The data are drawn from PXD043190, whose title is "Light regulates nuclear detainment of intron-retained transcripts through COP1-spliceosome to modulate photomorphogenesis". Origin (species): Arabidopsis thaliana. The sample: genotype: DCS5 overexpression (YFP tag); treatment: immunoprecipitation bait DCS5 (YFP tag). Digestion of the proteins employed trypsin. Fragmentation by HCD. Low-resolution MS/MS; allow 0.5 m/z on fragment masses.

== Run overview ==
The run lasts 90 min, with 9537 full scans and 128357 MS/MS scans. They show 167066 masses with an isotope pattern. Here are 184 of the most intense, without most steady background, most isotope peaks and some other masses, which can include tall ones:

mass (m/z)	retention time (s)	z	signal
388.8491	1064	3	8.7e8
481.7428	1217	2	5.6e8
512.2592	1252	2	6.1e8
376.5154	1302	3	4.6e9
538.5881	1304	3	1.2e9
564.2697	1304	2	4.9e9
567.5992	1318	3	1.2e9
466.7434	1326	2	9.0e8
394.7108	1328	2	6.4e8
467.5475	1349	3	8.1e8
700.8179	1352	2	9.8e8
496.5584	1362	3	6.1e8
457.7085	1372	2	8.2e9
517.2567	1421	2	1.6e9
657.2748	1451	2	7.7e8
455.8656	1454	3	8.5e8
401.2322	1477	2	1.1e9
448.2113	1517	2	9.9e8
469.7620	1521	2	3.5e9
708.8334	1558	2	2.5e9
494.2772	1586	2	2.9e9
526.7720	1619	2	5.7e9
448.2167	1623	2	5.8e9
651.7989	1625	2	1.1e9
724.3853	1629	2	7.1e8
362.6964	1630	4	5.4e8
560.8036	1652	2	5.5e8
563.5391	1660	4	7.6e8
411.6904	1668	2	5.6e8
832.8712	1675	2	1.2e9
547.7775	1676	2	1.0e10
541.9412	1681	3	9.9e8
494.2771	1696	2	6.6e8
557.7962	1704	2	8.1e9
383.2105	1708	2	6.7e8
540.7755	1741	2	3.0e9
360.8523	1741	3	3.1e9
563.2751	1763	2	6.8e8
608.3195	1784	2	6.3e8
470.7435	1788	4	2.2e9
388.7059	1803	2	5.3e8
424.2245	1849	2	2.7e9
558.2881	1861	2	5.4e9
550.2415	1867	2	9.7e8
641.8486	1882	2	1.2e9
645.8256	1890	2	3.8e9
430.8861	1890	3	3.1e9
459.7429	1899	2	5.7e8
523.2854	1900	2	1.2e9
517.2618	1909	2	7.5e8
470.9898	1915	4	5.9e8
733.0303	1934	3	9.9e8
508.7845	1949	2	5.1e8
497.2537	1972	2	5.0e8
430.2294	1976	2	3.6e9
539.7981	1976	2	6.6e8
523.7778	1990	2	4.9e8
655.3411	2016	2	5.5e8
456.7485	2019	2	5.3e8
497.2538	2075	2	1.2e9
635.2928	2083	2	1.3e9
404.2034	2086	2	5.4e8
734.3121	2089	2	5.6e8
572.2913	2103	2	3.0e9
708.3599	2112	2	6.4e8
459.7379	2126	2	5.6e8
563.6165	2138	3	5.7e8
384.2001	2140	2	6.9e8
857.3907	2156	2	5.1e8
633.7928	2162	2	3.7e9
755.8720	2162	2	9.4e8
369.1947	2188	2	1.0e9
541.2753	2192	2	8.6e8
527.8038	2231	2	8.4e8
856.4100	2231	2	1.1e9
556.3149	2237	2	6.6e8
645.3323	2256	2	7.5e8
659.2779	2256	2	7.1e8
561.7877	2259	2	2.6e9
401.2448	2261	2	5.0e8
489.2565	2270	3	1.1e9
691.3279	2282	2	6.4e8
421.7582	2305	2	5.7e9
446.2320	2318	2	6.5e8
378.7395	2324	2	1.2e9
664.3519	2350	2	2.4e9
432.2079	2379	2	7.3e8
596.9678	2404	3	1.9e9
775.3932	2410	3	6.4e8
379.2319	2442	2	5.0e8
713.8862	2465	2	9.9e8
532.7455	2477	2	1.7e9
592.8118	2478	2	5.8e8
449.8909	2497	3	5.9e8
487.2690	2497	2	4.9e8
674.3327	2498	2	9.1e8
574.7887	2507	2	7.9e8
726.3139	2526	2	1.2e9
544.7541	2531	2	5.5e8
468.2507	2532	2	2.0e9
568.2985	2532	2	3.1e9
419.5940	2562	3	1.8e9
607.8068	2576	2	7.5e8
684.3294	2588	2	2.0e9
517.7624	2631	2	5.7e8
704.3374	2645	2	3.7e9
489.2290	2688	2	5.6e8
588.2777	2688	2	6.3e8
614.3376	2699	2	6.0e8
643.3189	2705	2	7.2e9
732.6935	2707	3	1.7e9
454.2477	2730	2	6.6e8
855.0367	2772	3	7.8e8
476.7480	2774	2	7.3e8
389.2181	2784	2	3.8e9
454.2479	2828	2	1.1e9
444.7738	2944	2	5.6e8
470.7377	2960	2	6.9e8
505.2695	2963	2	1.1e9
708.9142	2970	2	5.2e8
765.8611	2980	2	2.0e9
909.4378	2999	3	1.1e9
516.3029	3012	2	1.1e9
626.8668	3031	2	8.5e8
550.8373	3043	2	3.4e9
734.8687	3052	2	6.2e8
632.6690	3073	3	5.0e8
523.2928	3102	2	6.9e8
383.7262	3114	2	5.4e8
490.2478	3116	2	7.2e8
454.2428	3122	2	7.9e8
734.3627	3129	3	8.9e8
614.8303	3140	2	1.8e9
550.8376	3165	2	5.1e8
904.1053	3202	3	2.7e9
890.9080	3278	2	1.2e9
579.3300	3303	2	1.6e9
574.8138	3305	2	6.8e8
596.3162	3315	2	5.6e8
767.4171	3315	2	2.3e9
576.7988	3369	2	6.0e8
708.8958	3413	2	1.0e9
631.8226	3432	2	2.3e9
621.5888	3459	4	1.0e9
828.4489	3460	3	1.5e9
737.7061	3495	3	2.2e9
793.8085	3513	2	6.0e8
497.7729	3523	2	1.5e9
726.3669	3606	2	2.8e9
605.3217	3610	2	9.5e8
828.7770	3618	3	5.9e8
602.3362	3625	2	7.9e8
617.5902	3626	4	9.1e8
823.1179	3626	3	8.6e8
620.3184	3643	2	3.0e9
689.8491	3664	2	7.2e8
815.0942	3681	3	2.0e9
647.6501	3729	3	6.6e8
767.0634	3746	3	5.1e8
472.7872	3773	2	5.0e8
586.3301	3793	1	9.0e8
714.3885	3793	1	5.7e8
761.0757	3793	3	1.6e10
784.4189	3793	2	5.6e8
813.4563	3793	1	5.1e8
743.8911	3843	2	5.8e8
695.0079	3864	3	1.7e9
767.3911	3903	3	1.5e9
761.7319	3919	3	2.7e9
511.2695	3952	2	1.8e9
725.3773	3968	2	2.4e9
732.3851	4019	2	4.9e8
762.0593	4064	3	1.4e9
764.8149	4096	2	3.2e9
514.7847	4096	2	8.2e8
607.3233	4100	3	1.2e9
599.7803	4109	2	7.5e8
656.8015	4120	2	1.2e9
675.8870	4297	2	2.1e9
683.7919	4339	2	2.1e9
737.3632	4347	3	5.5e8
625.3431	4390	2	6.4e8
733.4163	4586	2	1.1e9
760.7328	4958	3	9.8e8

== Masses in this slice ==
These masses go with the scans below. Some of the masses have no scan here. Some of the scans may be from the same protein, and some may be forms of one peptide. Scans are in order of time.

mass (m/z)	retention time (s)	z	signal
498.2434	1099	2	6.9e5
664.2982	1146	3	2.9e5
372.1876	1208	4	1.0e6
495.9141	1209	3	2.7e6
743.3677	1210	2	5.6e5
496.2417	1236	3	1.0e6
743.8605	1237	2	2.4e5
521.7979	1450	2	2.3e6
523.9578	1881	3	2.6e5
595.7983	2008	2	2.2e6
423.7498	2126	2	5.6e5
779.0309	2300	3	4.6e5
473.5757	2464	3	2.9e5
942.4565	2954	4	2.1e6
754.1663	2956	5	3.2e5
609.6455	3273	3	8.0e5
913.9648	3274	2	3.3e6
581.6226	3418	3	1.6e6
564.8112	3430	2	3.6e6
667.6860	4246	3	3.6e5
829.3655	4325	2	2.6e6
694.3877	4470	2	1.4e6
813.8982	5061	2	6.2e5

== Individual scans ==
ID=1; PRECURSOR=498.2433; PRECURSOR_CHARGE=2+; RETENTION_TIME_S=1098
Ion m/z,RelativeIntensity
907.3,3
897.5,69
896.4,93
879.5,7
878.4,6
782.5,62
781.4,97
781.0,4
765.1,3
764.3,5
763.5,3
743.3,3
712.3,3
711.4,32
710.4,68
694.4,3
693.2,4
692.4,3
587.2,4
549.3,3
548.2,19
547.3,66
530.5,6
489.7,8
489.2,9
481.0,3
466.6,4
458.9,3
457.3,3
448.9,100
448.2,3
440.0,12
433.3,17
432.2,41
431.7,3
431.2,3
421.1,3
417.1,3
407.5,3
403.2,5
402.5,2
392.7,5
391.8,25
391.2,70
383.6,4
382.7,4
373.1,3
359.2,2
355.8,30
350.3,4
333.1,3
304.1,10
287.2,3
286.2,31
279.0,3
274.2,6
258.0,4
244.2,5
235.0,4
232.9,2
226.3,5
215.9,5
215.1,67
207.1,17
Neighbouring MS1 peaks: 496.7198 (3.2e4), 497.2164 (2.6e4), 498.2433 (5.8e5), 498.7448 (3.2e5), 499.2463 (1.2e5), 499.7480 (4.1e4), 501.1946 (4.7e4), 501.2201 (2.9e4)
Fragment matches: y2 +ER (304.1); y3 +K (432.2); y4 +D (547.3); y5 +Y (710.4); y5++ (355.8); y6 +A (781.4); y6++ (391.2); y7 +D (896.4); y7++ (448.9); b2 +VD (215.1); b3 +A (286.2); y7-H2O (878.4); y7-NH3 (879.5); b4-H2O (431.2); precursor-H2O++ (489.2); y4 13C (548.2); y5 13C (711.4); y6 13C (782.5)
Candidate: VDAYDKER (prob. 0.99)
From: Small COPII coat GTPase SAR1A (SAR1A, O04834) (or a close relative)

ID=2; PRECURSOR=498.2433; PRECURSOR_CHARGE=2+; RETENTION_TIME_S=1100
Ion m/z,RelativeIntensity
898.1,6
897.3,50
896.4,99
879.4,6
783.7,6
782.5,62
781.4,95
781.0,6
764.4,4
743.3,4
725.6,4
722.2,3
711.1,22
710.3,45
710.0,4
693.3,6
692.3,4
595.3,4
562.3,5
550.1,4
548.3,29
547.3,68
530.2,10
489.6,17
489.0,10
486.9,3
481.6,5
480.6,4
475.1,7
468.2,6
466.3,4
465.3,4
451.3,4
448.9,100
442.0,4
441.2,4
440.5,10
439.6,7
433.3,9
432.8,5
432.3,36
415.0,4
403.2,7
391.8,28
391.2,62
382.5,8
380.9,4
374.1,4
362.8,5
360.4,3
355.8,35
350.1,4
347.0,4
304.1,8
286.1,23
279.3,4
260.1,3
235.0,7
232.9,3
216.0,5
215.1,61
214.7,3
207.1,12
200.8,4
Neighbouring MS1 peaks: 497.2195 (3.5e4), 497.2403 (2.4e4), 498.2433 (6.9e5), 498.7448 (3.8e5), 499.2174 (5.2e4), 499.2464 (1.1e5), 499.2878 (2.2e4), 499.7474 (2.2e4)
The same precursor as scan 1 and at about the same time. Recurring here: that scan's y3, y4, y5, y5++, y6, y6++, y7 and y7++.
Fragment matches: y2 +ER (304.1); y3 +K (432.3); y4 +D (547.3); y5 +Y (710.3); y5++ (355.8); y6 +A (781.4); y6++ (391.2); y7 +D (896.4); y7++ (448.9); b2 +VD (215.1); b3 +A (286.1); y4-NH3 (530.2); y5-NH3 (693.3); y6-NH3 (764.4); y7-NH3 (879.4); precursor-H2O++ (489.0); y4 13C (548.3); y6 13C (782.5); y7 13C (897.3)
Candidate: VDAYDKER (prob. 0.99)
From: Small COPII coat GTPase SAR1A (SAR1A, O04834) (or a close relative)

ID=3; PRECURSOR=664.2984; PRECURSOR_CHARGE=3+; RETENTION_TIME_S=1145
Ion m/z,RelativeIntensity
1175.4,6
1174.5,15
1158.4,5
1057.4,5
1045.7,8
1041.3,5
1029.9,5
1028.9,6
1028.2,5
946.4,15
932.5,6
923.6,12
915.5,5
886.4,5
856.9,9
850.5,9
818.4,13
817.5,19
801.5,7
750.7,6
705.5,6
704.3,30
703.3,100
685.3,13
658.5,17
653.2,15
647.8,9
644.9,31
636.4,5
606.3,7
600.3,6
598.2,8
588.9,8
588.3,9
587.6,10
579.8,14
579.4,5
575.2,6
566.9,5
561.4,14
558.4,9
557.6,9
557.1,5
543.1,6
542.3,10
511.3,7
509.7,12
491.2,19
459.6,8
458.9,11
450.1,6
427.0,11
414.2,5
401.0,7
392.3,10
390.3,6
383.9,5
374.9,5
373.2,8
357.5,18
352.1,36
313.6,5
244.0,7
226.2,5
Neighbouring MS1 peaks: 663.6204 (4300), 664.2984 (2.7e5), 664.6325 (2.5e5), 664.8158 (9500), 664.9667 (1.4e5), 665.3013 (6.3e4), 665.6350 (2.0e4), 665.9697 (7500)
Fragment matches: y3 +NEK (390.3); y4 +T (491.2); y5 +D (606.3); y6 +P (703.3); y6++ (352.1); y7 +N (817.5); y8 +E (946.4); b2 +KD (244.0); b5 +LKD (600.3); b8++ +NSD (458.9); b10 +EE (1174.5); b11++ +N (644.9); b13++ +PD (750.7); y3-NH3 (373.2); y6-H2O (685.3); y9-H2O (1057.4); b10+++ or b7-H2O++ (392.3); b10++ or y10-NH3++ (587.6); precursor-H2O+++ (658.5); y6 13C (704.3); y7 13C (818.4); b10 13C (1175.4)
Candidate: KDLKDNSDEENPDTNEK (prob. 0.99)
From: Probable methyltransferase PMT26 (At5g64030, Q8L7V3)

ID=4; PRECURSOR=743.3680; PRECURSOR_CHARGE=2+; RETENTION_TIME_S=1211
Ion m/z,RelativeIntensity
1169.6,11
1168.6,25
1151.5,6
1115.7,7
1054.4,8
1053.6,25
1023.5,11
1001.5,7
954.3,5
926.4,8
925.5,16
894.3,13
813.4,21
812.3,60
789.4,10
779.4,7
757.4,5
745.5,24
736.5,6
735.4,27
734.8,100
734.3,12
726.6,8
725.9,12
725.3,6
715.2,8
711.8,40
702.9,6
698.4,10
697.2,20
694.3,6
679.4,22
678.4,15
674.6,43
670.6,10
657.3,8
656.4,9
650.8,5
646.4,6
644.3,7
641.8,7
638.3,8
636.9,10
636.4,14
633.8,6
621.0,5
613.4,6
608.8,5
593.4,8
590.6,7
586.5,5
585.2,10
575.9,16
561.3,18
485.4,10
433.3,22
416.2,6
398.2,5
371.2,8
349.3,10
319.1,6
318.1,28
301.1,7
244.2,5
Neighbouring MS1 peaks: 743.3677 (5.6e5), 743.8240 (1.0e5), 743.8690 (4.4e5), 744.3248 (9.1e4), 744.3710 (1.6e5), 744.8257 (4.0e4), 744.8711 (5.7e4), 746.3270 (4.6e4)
Fragment matches: y3 +NGK (318.1); y4 +D (433.3); y5 +K (561.3); y6 +I (674.6); y7 +D (789.4); y9 +PD (1001.5); y11++ +RN (636.4); b3 +VDR (371.2); b4 +N (485.4); b6 +PD (697.2); b6++ (349.3); b7 +D (812.3); b8 +I (925.5); b9 +K (1053.6); b10 +D (1168.6); y3-NH3 (301.1); y4-NH3 (416.2); y6-H2O (656.4); b10-NH3 (1151.5); precursor-H2O++ (734.8); b7 13C (813.4); b8 13C (926.4); b9 13C (1054.4); b10 13C (1169.6)
Candidate: VDRNPDDIKDNGK (prob. 0.99)
From: Brefeldin A-inhibited guanine nucleotide-exchange protein 5 (BIG5, F4IXW2)

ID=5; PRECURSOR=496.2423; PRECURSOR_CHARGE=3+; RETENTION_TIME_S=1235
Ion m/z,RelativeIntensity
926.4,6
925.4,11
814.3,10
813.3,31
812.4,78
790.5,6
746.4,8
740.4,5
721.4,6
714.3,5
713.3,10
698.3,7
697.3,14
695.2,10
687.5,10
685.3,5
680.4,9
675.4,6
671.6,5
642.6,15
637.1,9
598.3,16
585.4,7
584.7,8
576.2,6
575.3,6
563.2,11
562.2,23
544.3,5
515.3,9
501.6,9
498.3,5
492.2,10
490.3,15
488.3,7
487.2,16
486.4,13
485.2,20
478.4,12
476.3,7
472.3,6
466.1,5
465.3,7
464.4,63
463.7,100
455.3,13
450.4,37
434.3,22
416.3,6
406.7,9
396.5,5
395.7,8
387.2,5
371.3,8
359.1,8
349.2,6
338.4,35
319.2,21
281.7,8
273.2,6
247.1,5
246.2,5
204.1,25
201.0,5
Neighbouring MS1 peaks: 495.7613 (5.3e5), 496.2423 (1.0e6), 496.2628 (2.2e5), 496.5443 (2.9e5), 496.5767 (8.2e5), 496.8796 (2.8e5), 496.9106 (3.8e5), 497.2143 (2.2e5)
Relative to scan 4, the neutral mass is about 0.98 Da heavier. The peaks in common include that scan's b3, b4, b6, b6++, b7 and b8.
Fragment matches: y2 +GK (204.1); y3 +N(deam) (319.2); y4 +D (434.3); y5 +K (562.2); y5++ (281.7); y6 +I (675.4); y6++ (338.4); y7 +D (790.5); y7++ (395.7); y11++ (637.1); b3 +VDR (371.3); b4 +N (485.2); b6 +PD (697.3); b6++ (349.2); b7 +D (812.4); b7++ (406.7); b8 +I (925.4); b10++ +KD (584.7); b11++ +N(deam) (642.6); y5-H2O (544.3); y12-H2O++ (685.3); precursor-H2O+++ (490.3); y5 13C (563.2); b6 13C (698.3); b7 13C (813.3); b8 13C (926.4)
Candidate: VDRNPDDIKDN(deam)GK (prob. 0.99)
From: Brefeldin A-inhibited guanine nucleotide-exchange protein 5 (BIG5, F4IXW2)

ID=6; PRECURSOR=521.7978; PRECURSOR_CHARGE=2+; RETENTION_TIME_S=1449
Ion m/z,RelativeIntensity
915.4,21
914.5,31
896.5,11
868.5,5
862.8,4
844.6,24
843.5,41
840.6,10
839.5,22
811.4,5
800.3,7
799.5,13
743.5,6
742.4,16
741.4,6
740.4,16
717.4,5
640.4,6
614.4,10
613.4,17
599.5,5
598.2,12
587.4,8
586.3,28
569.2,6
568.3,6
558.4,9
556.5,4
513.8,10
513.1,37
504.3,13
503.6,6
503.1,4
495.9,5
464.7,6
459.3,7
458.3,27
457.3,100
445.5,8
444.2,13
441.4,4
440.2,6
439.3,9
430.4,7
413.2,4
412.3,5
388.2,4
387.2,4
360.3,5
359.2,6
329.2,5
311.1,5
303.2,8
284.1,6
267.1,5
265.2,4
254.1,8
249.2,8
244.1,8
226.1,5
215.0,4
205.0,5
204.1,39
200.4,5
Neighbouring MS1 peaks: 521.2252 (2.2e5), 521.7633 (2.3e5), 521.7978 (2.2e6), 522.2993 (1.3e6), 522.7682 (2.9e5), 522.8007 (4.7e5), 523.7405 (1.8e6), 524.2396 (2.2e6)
Fragment matches: y2 +GK (204.1); y3 +V (303.2); y5 +PG (457.3); y6 +V (556.5); y7 +G (613.4); y8 +E (742.4); y9 +T (843.5); y10 +A (914.5); b5++ (244.1); b6 +V (586.3); b8 +PG (740.4); b9 +V (839.5); b10 +G (896.5); y5-H2O (439.3); b3-NH3 (284.1); b4-H2O (412.3); b6-H2O (568.3); a9 (811.4); a10 (868.5); precursor-H2O++ (513.1); y5 13C (458.3); b6 13C (587.4); b8 13C (741.4); y8 13C (743.5); b9 13C (840.6); y9 13C (844.6); y10 13C (915.4)
Candidate: KATEGVPGVGK (prob. 0.99)
From: hypothetical protein (At1g64850, A0A178WGJ4)

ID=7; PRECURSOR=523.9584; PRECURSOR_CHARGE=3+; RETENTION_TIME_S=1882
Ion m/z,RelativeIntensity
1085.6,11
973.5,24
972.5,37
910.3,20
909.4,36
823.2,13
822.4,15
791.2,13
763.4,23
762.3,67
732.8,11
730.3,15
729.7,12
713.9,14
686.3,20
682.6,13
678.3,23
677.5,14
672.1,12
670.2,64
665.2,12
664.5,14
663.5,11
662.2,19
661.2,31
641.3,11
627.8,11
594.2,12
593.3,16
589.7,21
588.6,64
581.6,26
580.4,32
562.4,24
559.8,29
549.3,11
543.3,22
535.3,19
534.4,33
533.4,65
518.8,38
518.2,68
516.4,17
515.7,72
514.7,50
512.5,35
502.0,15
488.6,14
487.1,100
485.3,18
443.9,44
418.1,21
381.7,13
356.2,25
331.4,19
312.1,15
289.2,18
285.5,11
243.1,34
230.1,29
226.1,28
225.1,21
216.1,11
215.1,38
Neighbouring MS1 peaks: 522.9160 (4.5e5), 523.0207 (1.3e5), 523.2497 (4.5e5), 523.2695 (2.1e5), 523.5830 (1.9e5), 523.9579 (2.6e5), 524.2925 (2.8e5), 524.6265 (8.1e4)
Fragment matches: y2 +NR (289.2); y3 +E (418.1); y4 +D (533.4); y5 +K (661.2); y5++ (331.4); y6 +T (762.3); y6++ (381.7); y8 +PI (972.5); y8++ (487.1); y9 +L (1085.6); y9++ (543.3); y11++ +NK (664.5); b2 +EL (243.1); b4 +NK (485.3); b8 (909.4); b11++ +KDE (641.3); b2-H2O (225.1); b5-H2O (580.4); a2 (215.1); precursor-H2O+++ (518.2); y6 13C (763.4); b8 13C (910.3); y8 13C (973.5)
Candidate: ELNKLPITKDENR (prob. 0.99)
From: Metal ion-binding protein (At3g62010, F4IX22)

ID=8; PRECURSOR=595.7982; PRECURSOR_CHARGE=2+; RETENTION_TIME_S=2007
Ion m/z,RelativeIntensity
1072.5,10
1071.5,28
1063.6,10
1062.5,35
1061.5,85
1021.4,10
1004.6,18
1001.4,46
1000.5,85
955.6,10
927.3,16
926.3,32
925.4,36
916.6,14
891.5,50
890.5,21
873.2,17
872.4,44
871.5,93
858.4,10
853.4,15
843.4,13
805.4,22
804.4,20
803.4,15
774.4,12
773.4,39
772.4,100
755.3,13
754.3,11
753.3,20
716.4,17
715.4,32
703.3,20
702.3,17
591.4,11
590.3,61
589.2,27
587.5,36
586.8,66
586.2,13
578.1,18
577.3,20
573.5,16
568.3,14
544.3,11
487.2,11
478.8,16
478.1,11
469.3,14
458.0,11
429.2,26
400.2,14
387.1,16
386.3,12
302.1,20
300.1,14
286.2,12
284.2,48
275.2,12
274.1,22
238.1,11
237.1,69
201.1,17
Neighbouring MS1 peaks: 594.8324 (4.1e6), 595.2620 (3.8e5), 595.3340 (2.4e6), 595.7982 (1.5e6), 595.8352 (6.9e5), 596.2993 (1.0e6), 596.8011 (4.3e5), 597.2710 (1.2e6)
Fragment matches: y11 (1062.5); b4 (400.2); b5 +S (487.2); b7 +VE (715.4); b8 +G (772.4); b9 +V (871.5); b10 +E (1000.5); b11 +A (1071.5); y3-H2O (302.1); b5-H2O (469.3); b6-H2O (568.3); b8-NH3 (755.3); b9-H2O (853.4); precursor-H2O++ (586.8); b7 13C (716.4); b8 13C (773.4); b9 13C (872.4); b10 13C (1001.4); y11 13C (1063.6); b11 13C (1072.5)
Candidate: KGVDSVEGVEAT (prob. 0.99)
From: Probable NAD(P)H dehydrogenase (quinone) FQR1-like 2 (At4g36750, O23207)

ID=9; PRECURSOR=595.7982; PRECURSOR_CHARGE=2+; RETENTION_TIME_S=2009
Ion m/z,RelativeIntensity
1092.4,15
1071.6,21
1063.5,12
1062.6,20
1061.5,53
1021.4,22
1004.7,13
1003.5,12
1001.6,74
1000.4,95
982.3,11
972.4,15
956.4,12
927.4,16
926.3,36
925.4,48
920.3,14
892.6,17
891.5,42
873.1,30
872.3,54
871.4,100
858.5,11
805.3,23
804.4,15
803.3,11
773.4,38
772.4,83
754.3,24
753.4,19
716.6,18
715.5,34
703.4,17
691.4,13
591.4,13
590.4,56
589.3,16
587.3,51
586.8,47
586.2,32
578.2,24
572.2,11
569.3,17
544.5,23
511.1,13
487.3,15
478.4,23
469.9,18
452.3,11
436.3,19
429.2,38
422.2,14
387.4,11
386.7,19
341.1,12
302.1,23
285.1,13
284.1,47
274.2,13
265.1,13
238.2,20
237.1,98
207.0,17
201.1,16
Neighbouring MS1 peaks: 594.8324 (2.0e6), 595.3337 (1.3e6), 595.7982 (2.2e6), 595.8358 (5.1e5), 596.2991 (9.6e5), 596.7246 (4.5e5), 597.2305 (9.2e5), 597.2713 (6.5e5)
The same precursor as scan 8 and at about the same time. Recurring here: scan 8's b5, b7, b8, b9, b10 and b11.
Fragment matches: b5 (487.3); b6 +V (586.2); b7 +E (715.5); b8 +G (772.4); b9 +V (871.4); b10 +E (1000.4); b11 +A (1071.6); y3-H2O (302.1); b6-NH3 (569.3); b8-H2O (754.3); precursor-H2O++ (586.8); b7 13C (716.6); b8 13C (773.4); b9 13C (872.3); b10 13C (1001.6)
Candidate: KGVDSVEGVEAT (prob. 0.99)
From: Probable NAD(P)H dehydrogenase (quinone) FQR1-like 2 (At4g36750, O23207)

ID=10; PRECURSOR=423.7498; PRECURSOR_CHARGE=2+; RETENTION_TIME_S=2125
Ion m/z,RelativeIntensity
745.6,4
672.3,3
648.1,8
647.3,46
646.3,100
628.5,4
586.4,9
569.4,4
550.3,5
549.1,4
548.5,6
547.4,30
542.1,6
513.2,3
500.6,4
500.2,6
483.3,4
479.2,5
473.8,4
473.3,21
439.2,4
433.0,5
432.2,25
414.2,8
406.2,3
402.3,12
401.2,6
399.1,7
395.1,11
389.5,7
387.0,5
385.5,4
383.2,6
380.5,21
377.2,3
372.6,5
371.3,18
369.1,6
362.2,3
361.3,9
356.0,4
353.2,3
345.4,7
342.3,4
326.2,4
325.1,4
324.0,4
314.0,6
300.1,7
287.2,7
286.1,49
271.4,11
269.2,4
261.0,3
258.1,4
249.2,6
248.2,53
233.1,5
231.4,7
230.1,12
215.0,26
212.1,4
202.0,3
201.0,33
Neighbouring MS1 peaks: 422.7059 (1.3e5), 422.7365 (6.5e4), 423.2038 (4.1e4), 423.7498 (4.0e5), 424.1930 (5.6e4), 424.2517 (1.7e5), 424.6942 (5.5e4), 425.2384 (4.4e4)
Fragment matches: y2 +TK (248.2); y3 +I (361.3); y4 +A (432.2); y5 +D (547.4); y6 +V (646.3); b2 +TV (201.0); b3 +V (300.1); y2-H2O (230.1); y5 13C (548.5); y6 13C (647.3)
Candidate: TVVDAITK (prob. 0.90)
From: Probable pectinesterase/pectinesterase inhibitor 32 (PME32, Q9LXK7)

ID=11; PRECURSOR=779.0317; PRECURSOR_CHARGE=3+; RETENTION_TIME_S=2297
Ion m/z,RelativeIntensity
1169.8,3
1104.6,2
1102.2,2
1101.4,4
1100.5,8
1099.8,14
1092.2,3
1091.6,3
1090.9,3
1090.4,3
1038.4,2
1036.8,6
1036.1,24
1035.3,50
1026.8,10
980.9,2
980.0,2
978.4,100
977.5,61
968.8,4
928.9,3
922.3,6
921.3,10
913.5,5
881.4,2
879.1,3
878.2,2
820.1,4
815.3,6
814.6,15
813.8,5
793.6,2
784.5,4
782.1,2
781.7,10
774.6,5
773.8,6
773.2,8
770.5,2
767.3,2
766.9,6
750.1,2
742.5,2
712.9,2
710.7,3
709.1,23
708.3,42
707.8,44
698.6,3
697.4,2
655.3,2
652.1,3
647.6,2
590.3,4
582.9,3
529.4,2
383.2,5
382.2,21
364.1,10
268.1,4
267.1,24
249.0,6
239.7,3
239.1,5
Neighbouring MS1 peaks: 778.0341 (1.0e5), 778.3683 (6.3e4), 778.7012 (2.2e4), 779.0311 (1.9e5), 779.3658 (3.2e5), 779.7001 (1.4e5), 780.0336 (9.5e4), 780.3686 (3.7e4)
Fragment matches: y5 (529.4); y7 +PA (697.4); y8 +S (784.5); y9 +E (913.5); y13++ (707.8); y15++ +PD (813.8); y17++ +TE (928.9); y18++ +P (977.5); y19++ +D (1035.3); y20++ +E (1099.8); b2 +HE (267.1); b3 +D (382.2); b8 (921.3); b10++ +SR (582.9); b14++ (820.1); y19-NH3++ (1026.8); b2-H2O (249.0); b3-H2O (364.1); a2 (239.1); b3 13C (383.2); b8 13C (922.3)
Candidate: HEDPTEPDSREEESPALGAIR (prob. 0.99)
From: Brefeldin A-inhibited guanine nucleotide-exchange protein 5 (BIG5, F4IXW2)

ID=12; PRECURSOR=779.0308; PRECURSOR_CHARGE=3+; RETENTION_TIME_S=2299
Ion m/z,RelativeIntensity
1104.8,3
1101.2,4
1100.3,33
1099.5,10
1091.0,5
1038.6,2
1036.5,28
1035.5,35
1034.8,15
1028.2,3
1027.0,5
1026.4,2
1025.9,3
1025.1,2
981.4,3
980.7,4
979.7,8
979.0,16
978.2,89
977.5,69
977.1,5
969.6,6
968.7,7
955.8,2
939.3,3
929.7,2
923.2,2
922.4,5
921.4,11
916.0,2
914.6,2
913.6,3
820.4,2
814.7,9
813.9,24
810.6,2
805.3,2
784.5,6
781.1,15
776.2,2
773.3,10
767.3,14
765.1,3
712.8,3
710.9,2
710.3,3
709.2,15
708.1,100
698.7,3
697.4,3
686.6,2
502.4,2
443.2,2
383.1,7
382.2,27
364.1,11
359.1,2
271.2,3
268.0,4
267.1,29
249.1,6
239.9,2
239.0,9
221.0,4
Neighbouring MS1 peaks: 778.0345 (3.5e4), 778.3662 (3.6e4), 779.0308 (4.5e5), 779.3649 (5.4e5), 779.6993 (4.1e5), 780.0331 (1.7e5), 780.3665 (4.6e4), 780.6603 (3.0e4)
Same precursor as scan 11 and at about the same time. Recurring here: that scan's y7, y8, y9, y13++, y15++, y18++, y19++ and y20++.
Fragment matches: y7 (697.4); y8 +S (784.5); y9 +E (913.6); y13++ (708.1); y15++ +PD (813.9); y18++ +PTE (977.5); y19++ +D (1035.5); y20++ +E (1099.5); b2 +HE (267.1); b3 +D (382.2); b8 (921.4); y2-NH3 (271.2); b2-H2O (249.1); b3-H2O (364.1); a2 (239.0); b13-H2O++ or y8-NH3 (767.3); precursor-H2O+++ (773.3); b3 13C (383.1); y9 13C (914.6); b8 13C (922.4)
Candidate: HEDPTEPDSREEESPALGAIR (prob. 0.99)
From: Brefeldin A-inhibited guanine nucleotide-exchange protein 5 (BIG5, F4IXW2)

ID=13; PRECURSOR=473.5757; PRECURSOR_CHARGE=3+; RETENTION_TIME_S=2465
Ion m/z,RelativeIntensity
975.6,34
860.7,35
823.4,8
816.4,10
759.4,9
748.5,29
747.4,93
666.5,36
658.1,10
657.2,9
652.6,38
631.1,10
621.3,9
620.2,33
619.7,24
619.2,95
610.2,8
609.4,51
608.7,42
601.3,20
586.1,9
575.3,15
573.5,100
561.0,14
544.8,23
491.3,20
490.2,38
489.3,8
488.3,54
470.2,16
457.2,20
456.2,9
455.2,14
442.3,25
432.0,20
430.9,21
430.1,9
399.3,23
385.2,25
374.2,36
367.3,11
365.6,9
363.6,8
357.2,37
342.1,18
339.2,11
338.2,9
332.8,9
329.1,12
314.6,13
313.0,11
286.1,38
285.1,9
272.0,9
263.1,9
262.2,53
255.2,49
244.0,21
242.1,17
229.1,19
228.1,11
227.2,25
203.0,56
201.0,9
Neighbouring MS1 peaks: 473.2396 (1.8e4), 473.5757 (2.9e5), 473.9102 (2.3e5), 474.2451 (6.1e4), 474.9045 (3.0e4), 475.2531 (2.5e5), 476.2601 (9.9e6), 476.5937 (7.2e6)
Fragment matches: y2 +SR (262.2); y4 +VE (490.2); y5 +E (619.2); y6 +K (747.4); y6++ (374.2); y7 +L (860.7); y7++ (430.9); y8 +D (975.6); y8++ (488.3); y9++ +L (544.8); y10++ +G (573.5); y11++ +A (608.7); y12++ +D (666.5); b2 +SD (203.0); y5-H2O (601.3); y6 13C (748.5)
Candidate: SDAGLDLKEVESR (prob. 0.99)
From: Uncharacterized protein (At3g53560, A0A384KTJ9)

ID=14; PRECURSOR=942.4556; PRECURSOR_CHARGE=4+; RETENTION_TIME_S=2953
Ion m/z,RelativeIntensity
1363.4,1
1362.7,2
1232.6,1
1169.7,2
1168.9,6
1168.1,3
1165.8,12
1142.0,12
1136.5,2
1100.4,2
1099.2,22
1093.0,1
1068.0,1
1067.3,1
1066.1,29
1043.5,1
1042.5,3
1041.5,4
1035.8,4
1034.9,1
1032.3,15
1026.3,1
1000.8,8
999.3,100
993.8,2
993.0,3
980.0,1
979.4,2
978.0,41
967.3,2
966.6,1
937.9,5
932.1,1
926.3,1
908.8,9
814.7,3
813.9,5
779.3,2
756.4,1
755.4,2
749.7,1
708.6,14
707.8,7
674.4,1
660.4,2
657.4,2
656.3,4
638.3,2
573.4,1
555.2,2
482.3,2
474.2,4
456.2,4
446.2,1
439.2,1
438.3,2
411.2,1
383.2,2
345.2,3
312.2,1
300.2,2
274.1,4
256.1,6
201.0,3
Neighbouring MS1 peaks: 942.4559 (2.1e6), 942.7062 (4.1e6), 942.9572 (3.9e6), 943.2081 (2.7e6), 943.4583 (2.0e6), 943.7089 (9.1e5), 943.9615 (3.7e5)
Fragment matches: y15++ (813.9); y18++ +PTE (978.0); y24+++ (908.8); y27+++ +PSS (999.3); y31+++ (1142.0); b3 +SSV (274.1); b4 +A (345.2); b5 +E (474.2); b3-H2O (256.1); b5-H2O (456.2); b7-H2O (656.3); b7-H2O 13C (657.4)
Candidate: SSVAEVTVPSSPYKHEDPTEPDSREEESPALGAIR (prob. 0.99)
From: Brefeldin A-inhibited guanine nucleotide-exchange protein 5 (BIG5, F4IXW2)

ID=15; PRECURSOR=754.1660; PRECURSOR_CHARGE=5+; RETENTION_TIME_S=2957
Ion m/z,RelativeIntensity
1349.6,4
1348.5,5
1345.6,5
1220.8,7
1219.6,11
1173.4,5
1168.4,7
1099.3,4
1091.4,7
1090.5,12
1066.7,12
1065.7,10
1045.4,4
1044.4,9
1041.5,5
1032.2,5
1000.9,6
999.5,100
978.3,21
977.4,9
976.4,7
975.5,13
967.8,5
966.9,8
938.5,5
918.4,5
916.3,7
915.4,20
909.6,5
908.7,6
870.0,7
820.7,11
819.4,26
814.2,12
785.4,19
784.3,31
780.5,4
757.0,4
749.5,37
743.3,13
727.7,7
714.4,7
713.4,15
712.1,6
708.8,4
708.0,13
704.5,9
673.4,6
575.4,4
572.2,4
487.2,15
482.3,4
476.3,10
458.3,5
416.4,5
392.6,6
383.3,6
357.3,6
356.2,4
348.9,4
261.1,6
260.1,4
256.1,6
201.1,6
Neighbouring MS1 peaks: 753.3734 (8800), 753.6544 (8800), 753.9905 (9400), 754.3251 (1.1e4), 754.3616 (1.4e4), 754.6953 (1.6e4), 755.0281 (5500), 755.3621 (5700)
Fragment matches: y4 (416.4); y8 (784.3); y18++ (977.4); y29+++ (1065.7); b11 (1044.4); y20-H2O++ (1090.5); b3-H2O (256.1); y13++ or b14-H2O++ (708.0); b23+++ or y15++ (814.2); y8 13C (785.4); b11 13C (1045.4)
Candidate: SSVAEVTVPSSPYKHEDPTEPDSREEESPALGAIR (prob. 0.90)
From: Brefeldin A-inhibited guanine nucleotide-exchange protein 5 (BIG5, F4IXW2)

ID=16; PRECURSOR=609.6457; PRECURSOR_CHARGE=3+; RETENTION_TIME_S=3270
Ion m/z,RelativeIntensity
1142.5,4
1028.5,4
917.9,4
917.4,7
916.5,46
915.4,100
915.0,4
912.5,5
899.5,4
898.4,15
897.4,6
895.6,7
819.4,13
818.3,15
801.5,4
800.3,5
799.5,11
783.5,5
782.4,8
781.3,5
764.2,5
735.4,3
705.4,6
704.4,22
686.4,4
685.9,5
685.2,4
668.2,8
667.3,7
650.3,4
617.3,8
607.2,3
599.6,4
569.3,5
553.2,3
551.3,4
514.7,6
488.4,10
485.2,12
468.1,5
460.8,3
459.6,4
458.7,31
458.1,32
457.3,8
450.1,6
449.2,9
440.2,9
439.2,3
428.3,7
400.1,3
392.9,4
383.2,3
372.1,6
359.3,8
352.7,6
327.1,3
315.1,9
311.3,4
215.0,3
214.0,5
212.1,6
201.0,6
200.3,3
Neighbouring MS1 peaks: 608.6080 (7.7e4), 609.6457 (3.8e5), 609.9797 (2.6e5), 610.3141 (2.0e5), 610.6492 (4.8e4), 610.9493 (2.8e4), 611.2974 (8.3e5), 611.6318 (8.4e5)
Fragment matches: y3 +AIR (359.3); y4 +E (488.4); y5 +E (617.3); y6 +S (704.4); y6++ (352.7); y7 +N (818.3); y8 +P (915.4); y8++ (458.1); y9 +L (1028.5); y10 +N (1142.5); b4 (372.1); b5 +I (485.2); b8 +TVN (799.5); b9 +L (912.5); y8-NH3 (898.4); y8-H2O++ (449.2); b8-H2O (781.3); b8-NH3 (782.4); y6 13C (705.4); b8-NH3 13C (783.5); y8-NH3 13C (899.5); y8 13C (916.5)
Candidate: AGENITVNLPNSEEAIR (prob. 0.99)
From: Metal ion-binding protein (At3g62010, F4IX22)

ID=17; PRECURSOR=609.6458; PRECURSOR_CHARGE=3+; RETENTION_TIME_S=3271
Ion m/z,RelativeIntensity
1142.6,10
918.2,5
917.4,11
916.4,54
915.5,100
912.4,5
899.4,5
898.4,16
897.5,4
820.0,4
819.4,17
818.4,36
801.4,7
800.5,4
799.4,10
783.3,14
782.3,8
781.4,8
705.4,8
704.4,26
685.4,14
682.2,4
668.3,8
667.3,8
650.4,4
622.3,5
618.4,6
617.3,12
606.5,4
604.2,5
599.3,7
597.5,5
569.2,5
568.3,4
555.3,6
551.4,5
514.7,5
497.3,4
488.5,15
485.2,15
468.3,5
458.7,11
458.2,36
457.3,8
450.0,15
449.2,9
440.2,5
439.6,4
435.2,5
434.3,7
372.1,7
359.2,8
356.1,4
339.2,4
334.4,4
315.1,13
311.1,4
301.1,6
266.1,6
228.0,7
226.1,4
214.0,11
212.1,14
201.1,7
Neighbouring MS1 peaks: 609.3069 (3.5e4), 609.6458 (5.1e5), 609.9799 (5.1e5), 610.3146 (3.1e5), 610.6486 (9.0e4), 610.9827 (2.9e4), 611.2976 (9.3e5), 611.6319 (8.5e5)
Same precursor as scan 16 and at about the same time. The peaks in common include that scan's y3, y4, y5, y6, y7, y8, y8++ and y10.
Fragment matches: y3 +AIR (359.2); y4 +E (488.5); y5 +E (617.3); y6 +S (704.4); y7 +N (818.4); y8 +P (915.5); y8++ (458.2); y9++ +L (514.7); y10 +N (1142.6); b4 (372.1); b5 +I (485.2); b7 +TV (685.4); b8 +N (799.4); b9 +L (912.4); y5-H2O (599.3); y7-NH3 (801.4); y8-H2O (897.5); y8-NH3 (898.4); y8-H2O++ (449.2); b5-NH3 (468.3); b6-H2O (568.3); b7-H2O (667.3); b8-H2O (781.4); y6 13C (705.4); y7 13C (819.4); y8-NH3 13C (899.4); y8 13C (916.4)
Candidate: AGENITVNLPNSEEAIR (prob. 0.99)
From: Metal ion-binding protein (At3g62010, F4IX22)

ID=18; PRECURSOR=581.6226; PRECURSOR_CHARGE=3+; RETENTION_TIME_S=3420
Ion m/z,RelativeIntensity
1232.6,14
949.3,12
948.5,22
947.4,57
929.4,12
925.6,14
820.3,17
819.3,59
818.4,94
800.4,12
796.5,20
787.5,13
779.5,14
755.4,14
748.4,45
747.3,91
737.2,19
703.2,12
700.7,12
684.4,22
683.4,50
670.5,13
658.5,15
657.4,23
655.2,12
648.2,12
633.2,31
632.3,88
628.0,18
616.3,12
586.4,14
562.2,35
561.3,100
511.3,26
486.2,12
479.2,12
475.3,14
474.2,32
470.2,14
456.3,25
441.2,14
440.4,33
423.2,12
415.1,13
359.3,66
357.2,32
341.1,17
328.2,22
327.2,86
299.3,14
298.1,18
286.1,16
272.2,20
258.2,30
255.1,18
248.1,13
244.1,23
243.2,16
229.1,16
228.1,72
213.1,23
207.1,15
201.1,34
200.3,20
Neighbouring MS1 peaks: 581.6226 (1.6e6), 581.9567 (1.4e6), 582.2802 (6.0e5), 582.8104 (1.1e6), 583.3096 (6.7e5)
Fragment matches: y2 +PR (272.2); y3 +S (359.3); y4 +D (474.2); y5 +S (561.3); y6 +A (632.3); y7 +D (747.3); y8 +A (818.4); y9 +E (947.4); y12 +GDI (1232.6); b2 +NL (228.1); b3 +V (327.2); b4 +L (440.4); b5 +A (511.3); b7 +GD (683.4); b8 +I (796.5); b9 +E (925.6); y2-NH3 (255.1); y4-H2O (456.3); y9-H2O (929.4); b4-NH3 (423.2); b8-NH3 (779.5); y4 13C (475.3); y5 13C (562.2); y6 13C (633.2); b7 13C (684.4); y7 13C (748.4); y8 13C (819.3); y9 13C (948.5)
Candidate: NLVLAGDIEADASDSPR (prob. 0.99)
From: Brefeldin A-inhibited guanine nucleotide-exchange protein 5 (BIG5, F4IXW2)

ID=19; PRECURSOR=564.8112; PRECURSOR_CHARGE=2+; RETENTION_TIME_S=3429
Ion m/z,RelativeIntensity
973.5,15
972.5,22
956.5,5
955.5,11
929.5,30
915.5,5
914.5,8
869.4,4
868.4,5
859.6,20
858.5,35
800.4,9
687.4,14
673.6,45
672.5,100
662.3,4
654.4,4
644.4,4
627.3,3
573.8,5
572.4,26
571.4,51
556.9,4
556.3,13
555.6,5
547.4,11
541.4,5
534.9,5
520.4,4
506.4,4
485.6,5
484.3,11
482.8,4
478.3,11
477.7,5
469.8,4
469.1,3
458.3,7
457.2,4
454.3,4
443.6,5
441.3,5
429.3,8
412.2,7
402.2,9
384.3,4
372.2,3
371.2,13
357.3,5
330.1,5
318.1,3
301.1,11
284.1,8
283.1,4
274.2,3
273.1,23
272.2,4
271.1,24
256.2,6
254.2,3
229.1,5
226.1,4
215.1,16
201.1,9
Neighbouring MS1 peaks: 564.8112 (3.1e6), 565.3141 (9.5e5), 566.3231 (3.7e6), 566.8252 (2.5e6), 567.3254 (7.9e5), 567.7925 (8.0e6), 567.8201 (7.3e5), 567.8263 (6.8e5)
Fragment matches: y2 +PV (215.1); y3 +R (371.2); y4 +I (484.3); y5 +S (571.4); y6 +T (672.5); y7 +W (858.5); y8 +N (972.5); b3 +GVN (271.1); b4 +W (457.2); b8 (914.5); y6-H2O (654.4); y8-NH3 (955.5); b3-NH3 (254.2); b6-H2O (627.3); a4 (429.3); y3 13C (372.2); y6 13C (673.6); y7 13C (859.6); b8 13C (915.5); y8-NH3 13C (956.5); y8 13C (973.5)
Candidate: GVNWTSIRPV (prob. 0.99)
From: Chloroplast stem-loop binding protein of 41 kDa b, chloroplastic (CSP41B, Q9SA52)

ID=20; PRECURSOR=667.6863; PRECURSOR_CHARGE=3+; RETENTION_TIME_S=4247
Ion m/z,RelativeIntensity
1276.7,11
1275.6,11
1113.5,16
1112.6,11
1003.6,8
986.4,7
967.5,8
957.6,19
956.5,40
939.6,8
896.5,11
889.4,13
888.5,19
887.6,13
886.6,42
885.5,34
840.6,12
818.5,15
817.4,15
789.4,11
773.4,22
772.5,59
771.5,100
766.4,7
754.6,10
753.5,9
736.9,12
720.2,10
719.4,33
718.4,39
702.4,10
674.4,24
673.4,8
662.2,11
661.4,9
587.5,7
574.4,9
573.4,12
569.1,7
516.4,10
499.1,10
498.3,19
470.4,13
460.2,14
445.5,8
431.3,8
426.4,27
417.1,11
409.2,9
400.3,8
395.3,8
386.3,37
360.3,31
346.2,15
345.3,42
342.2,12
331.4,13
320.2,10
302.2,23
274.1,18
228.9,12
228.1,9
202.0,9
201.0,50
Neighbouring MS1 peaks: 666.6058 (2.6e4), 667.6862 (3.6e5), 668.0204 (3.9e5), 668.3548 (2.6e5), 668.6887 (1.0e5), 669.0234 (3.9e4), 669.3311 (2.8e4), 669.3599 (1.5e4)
Fragment matches: y3 +GIR (345.3); y4 +D (460.2); y5 +I (573.4); y6 +T (674.4); y7++ +P (386.3); y8 +N (885.5); y9 +A (956.5); y11 +GV (1112.6); y12 +Y (1275.6); y7-H2O (753.5); y9-NH3 (939.6); a2 (201.0); y7 or b15++ (771.5); y9 13C (957.6); y12 13C (1276.7)
Candidate: EVPGFPVYGVANPTIDGIR (prob. 0.99)
From: Metal ion-binding protein (At3g62010, F4IX22)

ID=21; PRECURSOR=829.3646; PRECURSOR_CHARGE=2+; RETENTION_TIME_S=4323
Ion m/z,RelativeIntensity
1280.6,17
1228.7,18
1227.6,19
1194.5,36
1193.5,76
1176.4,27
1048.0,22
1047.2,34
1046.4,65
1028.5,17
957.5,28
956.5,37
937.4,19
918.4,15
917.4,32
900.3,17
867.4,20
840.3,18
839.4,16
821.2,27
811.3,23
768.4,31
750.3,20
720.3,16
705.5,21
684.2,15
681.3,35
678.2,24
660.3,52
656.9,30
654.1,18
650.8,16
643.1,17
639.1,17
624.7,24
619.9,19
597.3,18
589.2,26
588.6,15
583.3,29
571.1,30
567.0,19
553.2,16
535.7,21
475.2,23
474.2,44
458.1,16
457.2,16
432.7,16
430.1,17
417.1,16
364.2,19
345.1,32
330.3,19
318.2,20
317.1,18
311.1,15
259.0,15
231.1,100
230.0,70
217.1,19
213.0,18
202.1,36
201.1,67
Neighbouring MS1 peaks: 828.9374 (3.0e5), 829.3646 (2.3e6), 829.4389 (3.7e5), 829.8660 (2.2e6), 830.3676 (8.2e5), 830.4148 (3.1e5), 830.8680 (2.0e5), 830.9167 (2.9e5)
Fragment matches: y2 +LV (231.1); y3 +S (318.2); b2 +ND (230.0); b3 +D (345.1); b4 +E (474.2); b5 +D (589.2); b6 +A (660.3); b8 +KE (917.4); b9 +E (1046.4); b10 +F (1193.5); b10++ (597.3); b2-NH3 (213.0); b4-NH3 (457.2); b6-NH3 (643.1); b8-NH3 (900.3); b9-H2O (1028.5); b10-NH3 (1176.4); a3 (317.1); b8 13C (918.4); b9 13C (1047.2); b10 13C (1194.5)
Candidate: NDDEDAKEEFFSLV (prob. 0.99)
From: Large ribosomal subunit protein eL31x (RPL31C, P51420) (or a close relative)

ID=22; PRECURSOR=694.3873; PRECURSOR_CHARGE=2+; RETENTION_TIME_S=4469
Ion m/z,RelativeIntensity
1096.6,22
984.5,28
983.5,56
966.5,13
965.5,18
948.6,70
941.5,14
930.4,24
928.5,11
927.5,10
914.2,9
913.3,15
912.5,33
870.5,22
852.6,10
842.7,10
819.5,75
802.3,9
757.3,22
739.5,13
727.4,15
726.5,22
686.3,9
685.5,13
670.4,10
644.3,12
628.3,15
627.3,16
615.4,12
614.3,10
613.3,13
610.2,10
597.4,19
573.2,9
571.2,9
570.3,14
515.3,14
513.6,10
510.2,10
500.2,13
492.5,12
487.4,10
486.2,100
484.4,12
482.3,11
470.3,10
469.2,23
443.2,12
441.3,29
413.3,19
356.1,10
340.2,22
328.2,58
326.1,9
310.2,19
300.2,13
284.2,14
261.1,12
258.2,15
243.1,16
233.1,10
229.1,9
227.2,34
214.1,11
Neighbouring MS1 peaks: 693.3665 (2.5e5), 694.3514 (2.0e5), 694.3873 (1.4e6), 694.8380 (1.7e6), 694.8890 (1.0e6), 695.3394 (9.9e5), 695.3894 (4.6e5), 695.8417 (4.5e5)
Fragment matches: none
Candidate: no confident match

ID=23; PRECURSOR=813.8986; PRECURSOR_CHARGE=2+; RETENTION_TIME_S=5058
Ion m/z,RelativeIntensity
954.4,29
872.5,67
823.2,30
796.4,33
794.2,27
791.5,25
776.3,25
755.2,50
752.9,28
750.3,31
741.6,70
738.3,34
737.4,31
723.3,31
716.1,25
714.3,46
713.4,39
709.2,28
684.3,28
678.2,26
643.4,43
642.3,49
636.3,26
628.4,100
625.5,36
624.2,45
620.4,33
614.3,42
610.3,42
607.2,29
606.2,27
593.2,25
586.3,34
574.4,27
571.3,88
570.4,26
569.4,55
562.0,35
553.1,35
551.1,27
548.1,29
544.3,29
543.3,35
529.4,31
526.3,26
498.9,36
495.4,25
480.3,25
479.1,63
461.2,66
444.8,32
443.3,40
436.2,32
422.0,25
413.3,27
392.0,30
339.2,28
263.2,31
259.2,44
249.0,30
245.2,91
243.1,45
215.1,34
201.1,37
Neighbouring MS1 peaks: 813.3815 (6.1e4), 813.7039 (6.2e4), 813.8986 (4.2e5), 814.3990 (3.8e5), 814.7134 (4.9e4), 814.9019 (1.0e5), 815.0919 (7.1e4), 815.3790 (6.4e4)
Fragment matches: y2 +IL (245.2); y5 +SLE (574.4); y9 (872.5); b3 +EFD (392.0); b4 +S (479.1); b5 +Y (642.3); b6 +L (755.2); b4-H2O (461.2); a2 (249.0)
Candidate: EFDSYLGPGSSLEIL (prob. 0.90)
From: Putative ion channel POLLUX-like 1 (At5g02940, Q8VZM7)

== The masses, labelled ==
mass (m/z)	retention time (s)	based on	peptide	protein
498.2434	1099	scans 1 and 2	VDAYDKER	SAR1A (or a close relative)
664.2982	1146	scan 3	KDLKDNSDEENPDTNEK	At5g64030
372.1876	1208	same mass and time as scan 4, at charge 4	VDRNPDDIKDNGK	BIG5
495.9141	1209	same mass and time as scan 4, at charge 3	VDRNPDDIKDNGK	BIG5
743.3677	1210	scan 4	VDRNPDDIKDNGK	BIG5
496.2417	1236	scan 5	VDRNPDDIKDN(deam)GK	BIG5
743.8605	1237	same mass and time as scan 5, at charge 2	VDRNPDDIKDN(deam)GK	BIG5
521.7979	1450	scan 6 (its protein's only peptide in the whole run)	KATEGVPGVGK	hypothetical protein (A0A178WGJ4) (rests on one peptide)
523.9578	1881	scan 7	ELNKLPITKDENR	Metal ion-binding protein (F4IX22)
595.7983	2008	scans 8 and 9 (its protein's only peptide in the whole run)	KGVDSVEGVEAT	At4g36750 (rests on one peptide)
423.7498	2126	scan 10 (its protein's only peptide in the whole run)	TVVDAITK	PME32 (rests on one peptide)
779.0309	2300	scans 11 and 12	HEDPTEPDSREEESPALGAIR	BIG5
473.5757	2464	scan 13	SDAGLDLKEVESR	Uncharacterized protein (A0A384KTJ9)
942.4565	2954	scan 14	SSVAEVTVPSSPYKHEDPTEPDSREEESPALGAIR	BIG5
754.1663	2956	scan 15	SSVAEVTVPSSPYKHEDPTEPDSREEESPALGAIR	BIG5
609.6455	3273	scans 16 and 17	AGENITVNLPNSEEAIR	Metal ion-binding protein (F4IX22)
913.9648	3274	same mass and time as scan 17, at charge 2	AGENITVNLPNSEEAIR	Metal ion-binding protein (F4IX22)
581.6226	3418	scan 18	NLVLAGDIEADASDSPR	BIG5
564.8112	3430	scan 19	GVNWTSIRPV	CSP41B
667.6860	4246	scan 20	EVPGFPVYGVANPTIDGIR	Metal ion-binding protein (F4IX22)
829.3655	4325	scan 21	NDDEDAKEEFFSLV	RPL31C (or a close relative)
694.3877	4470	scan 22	unknown	-
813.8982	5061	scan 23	EFDSYLGPGSSLEIL	At5g02940

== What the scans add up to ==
- Scans 4, 5, 11, 12, 14, 15 and 18: 4 peptides of Brefeldin A-inhibited guanine nucleotide-exchange protein 5 (BIG5, F4IXW2). These scans cover residues 1404-1433 and 1504-1538 of its 1739 residues.
- Scans 7, 16, 17 and 20: 3 peptides of Metal ion-binding protein (At3g62010, F4IX22). These scans cover residues 266-282, 472-490 and 1187-1199 of its 1254 residues.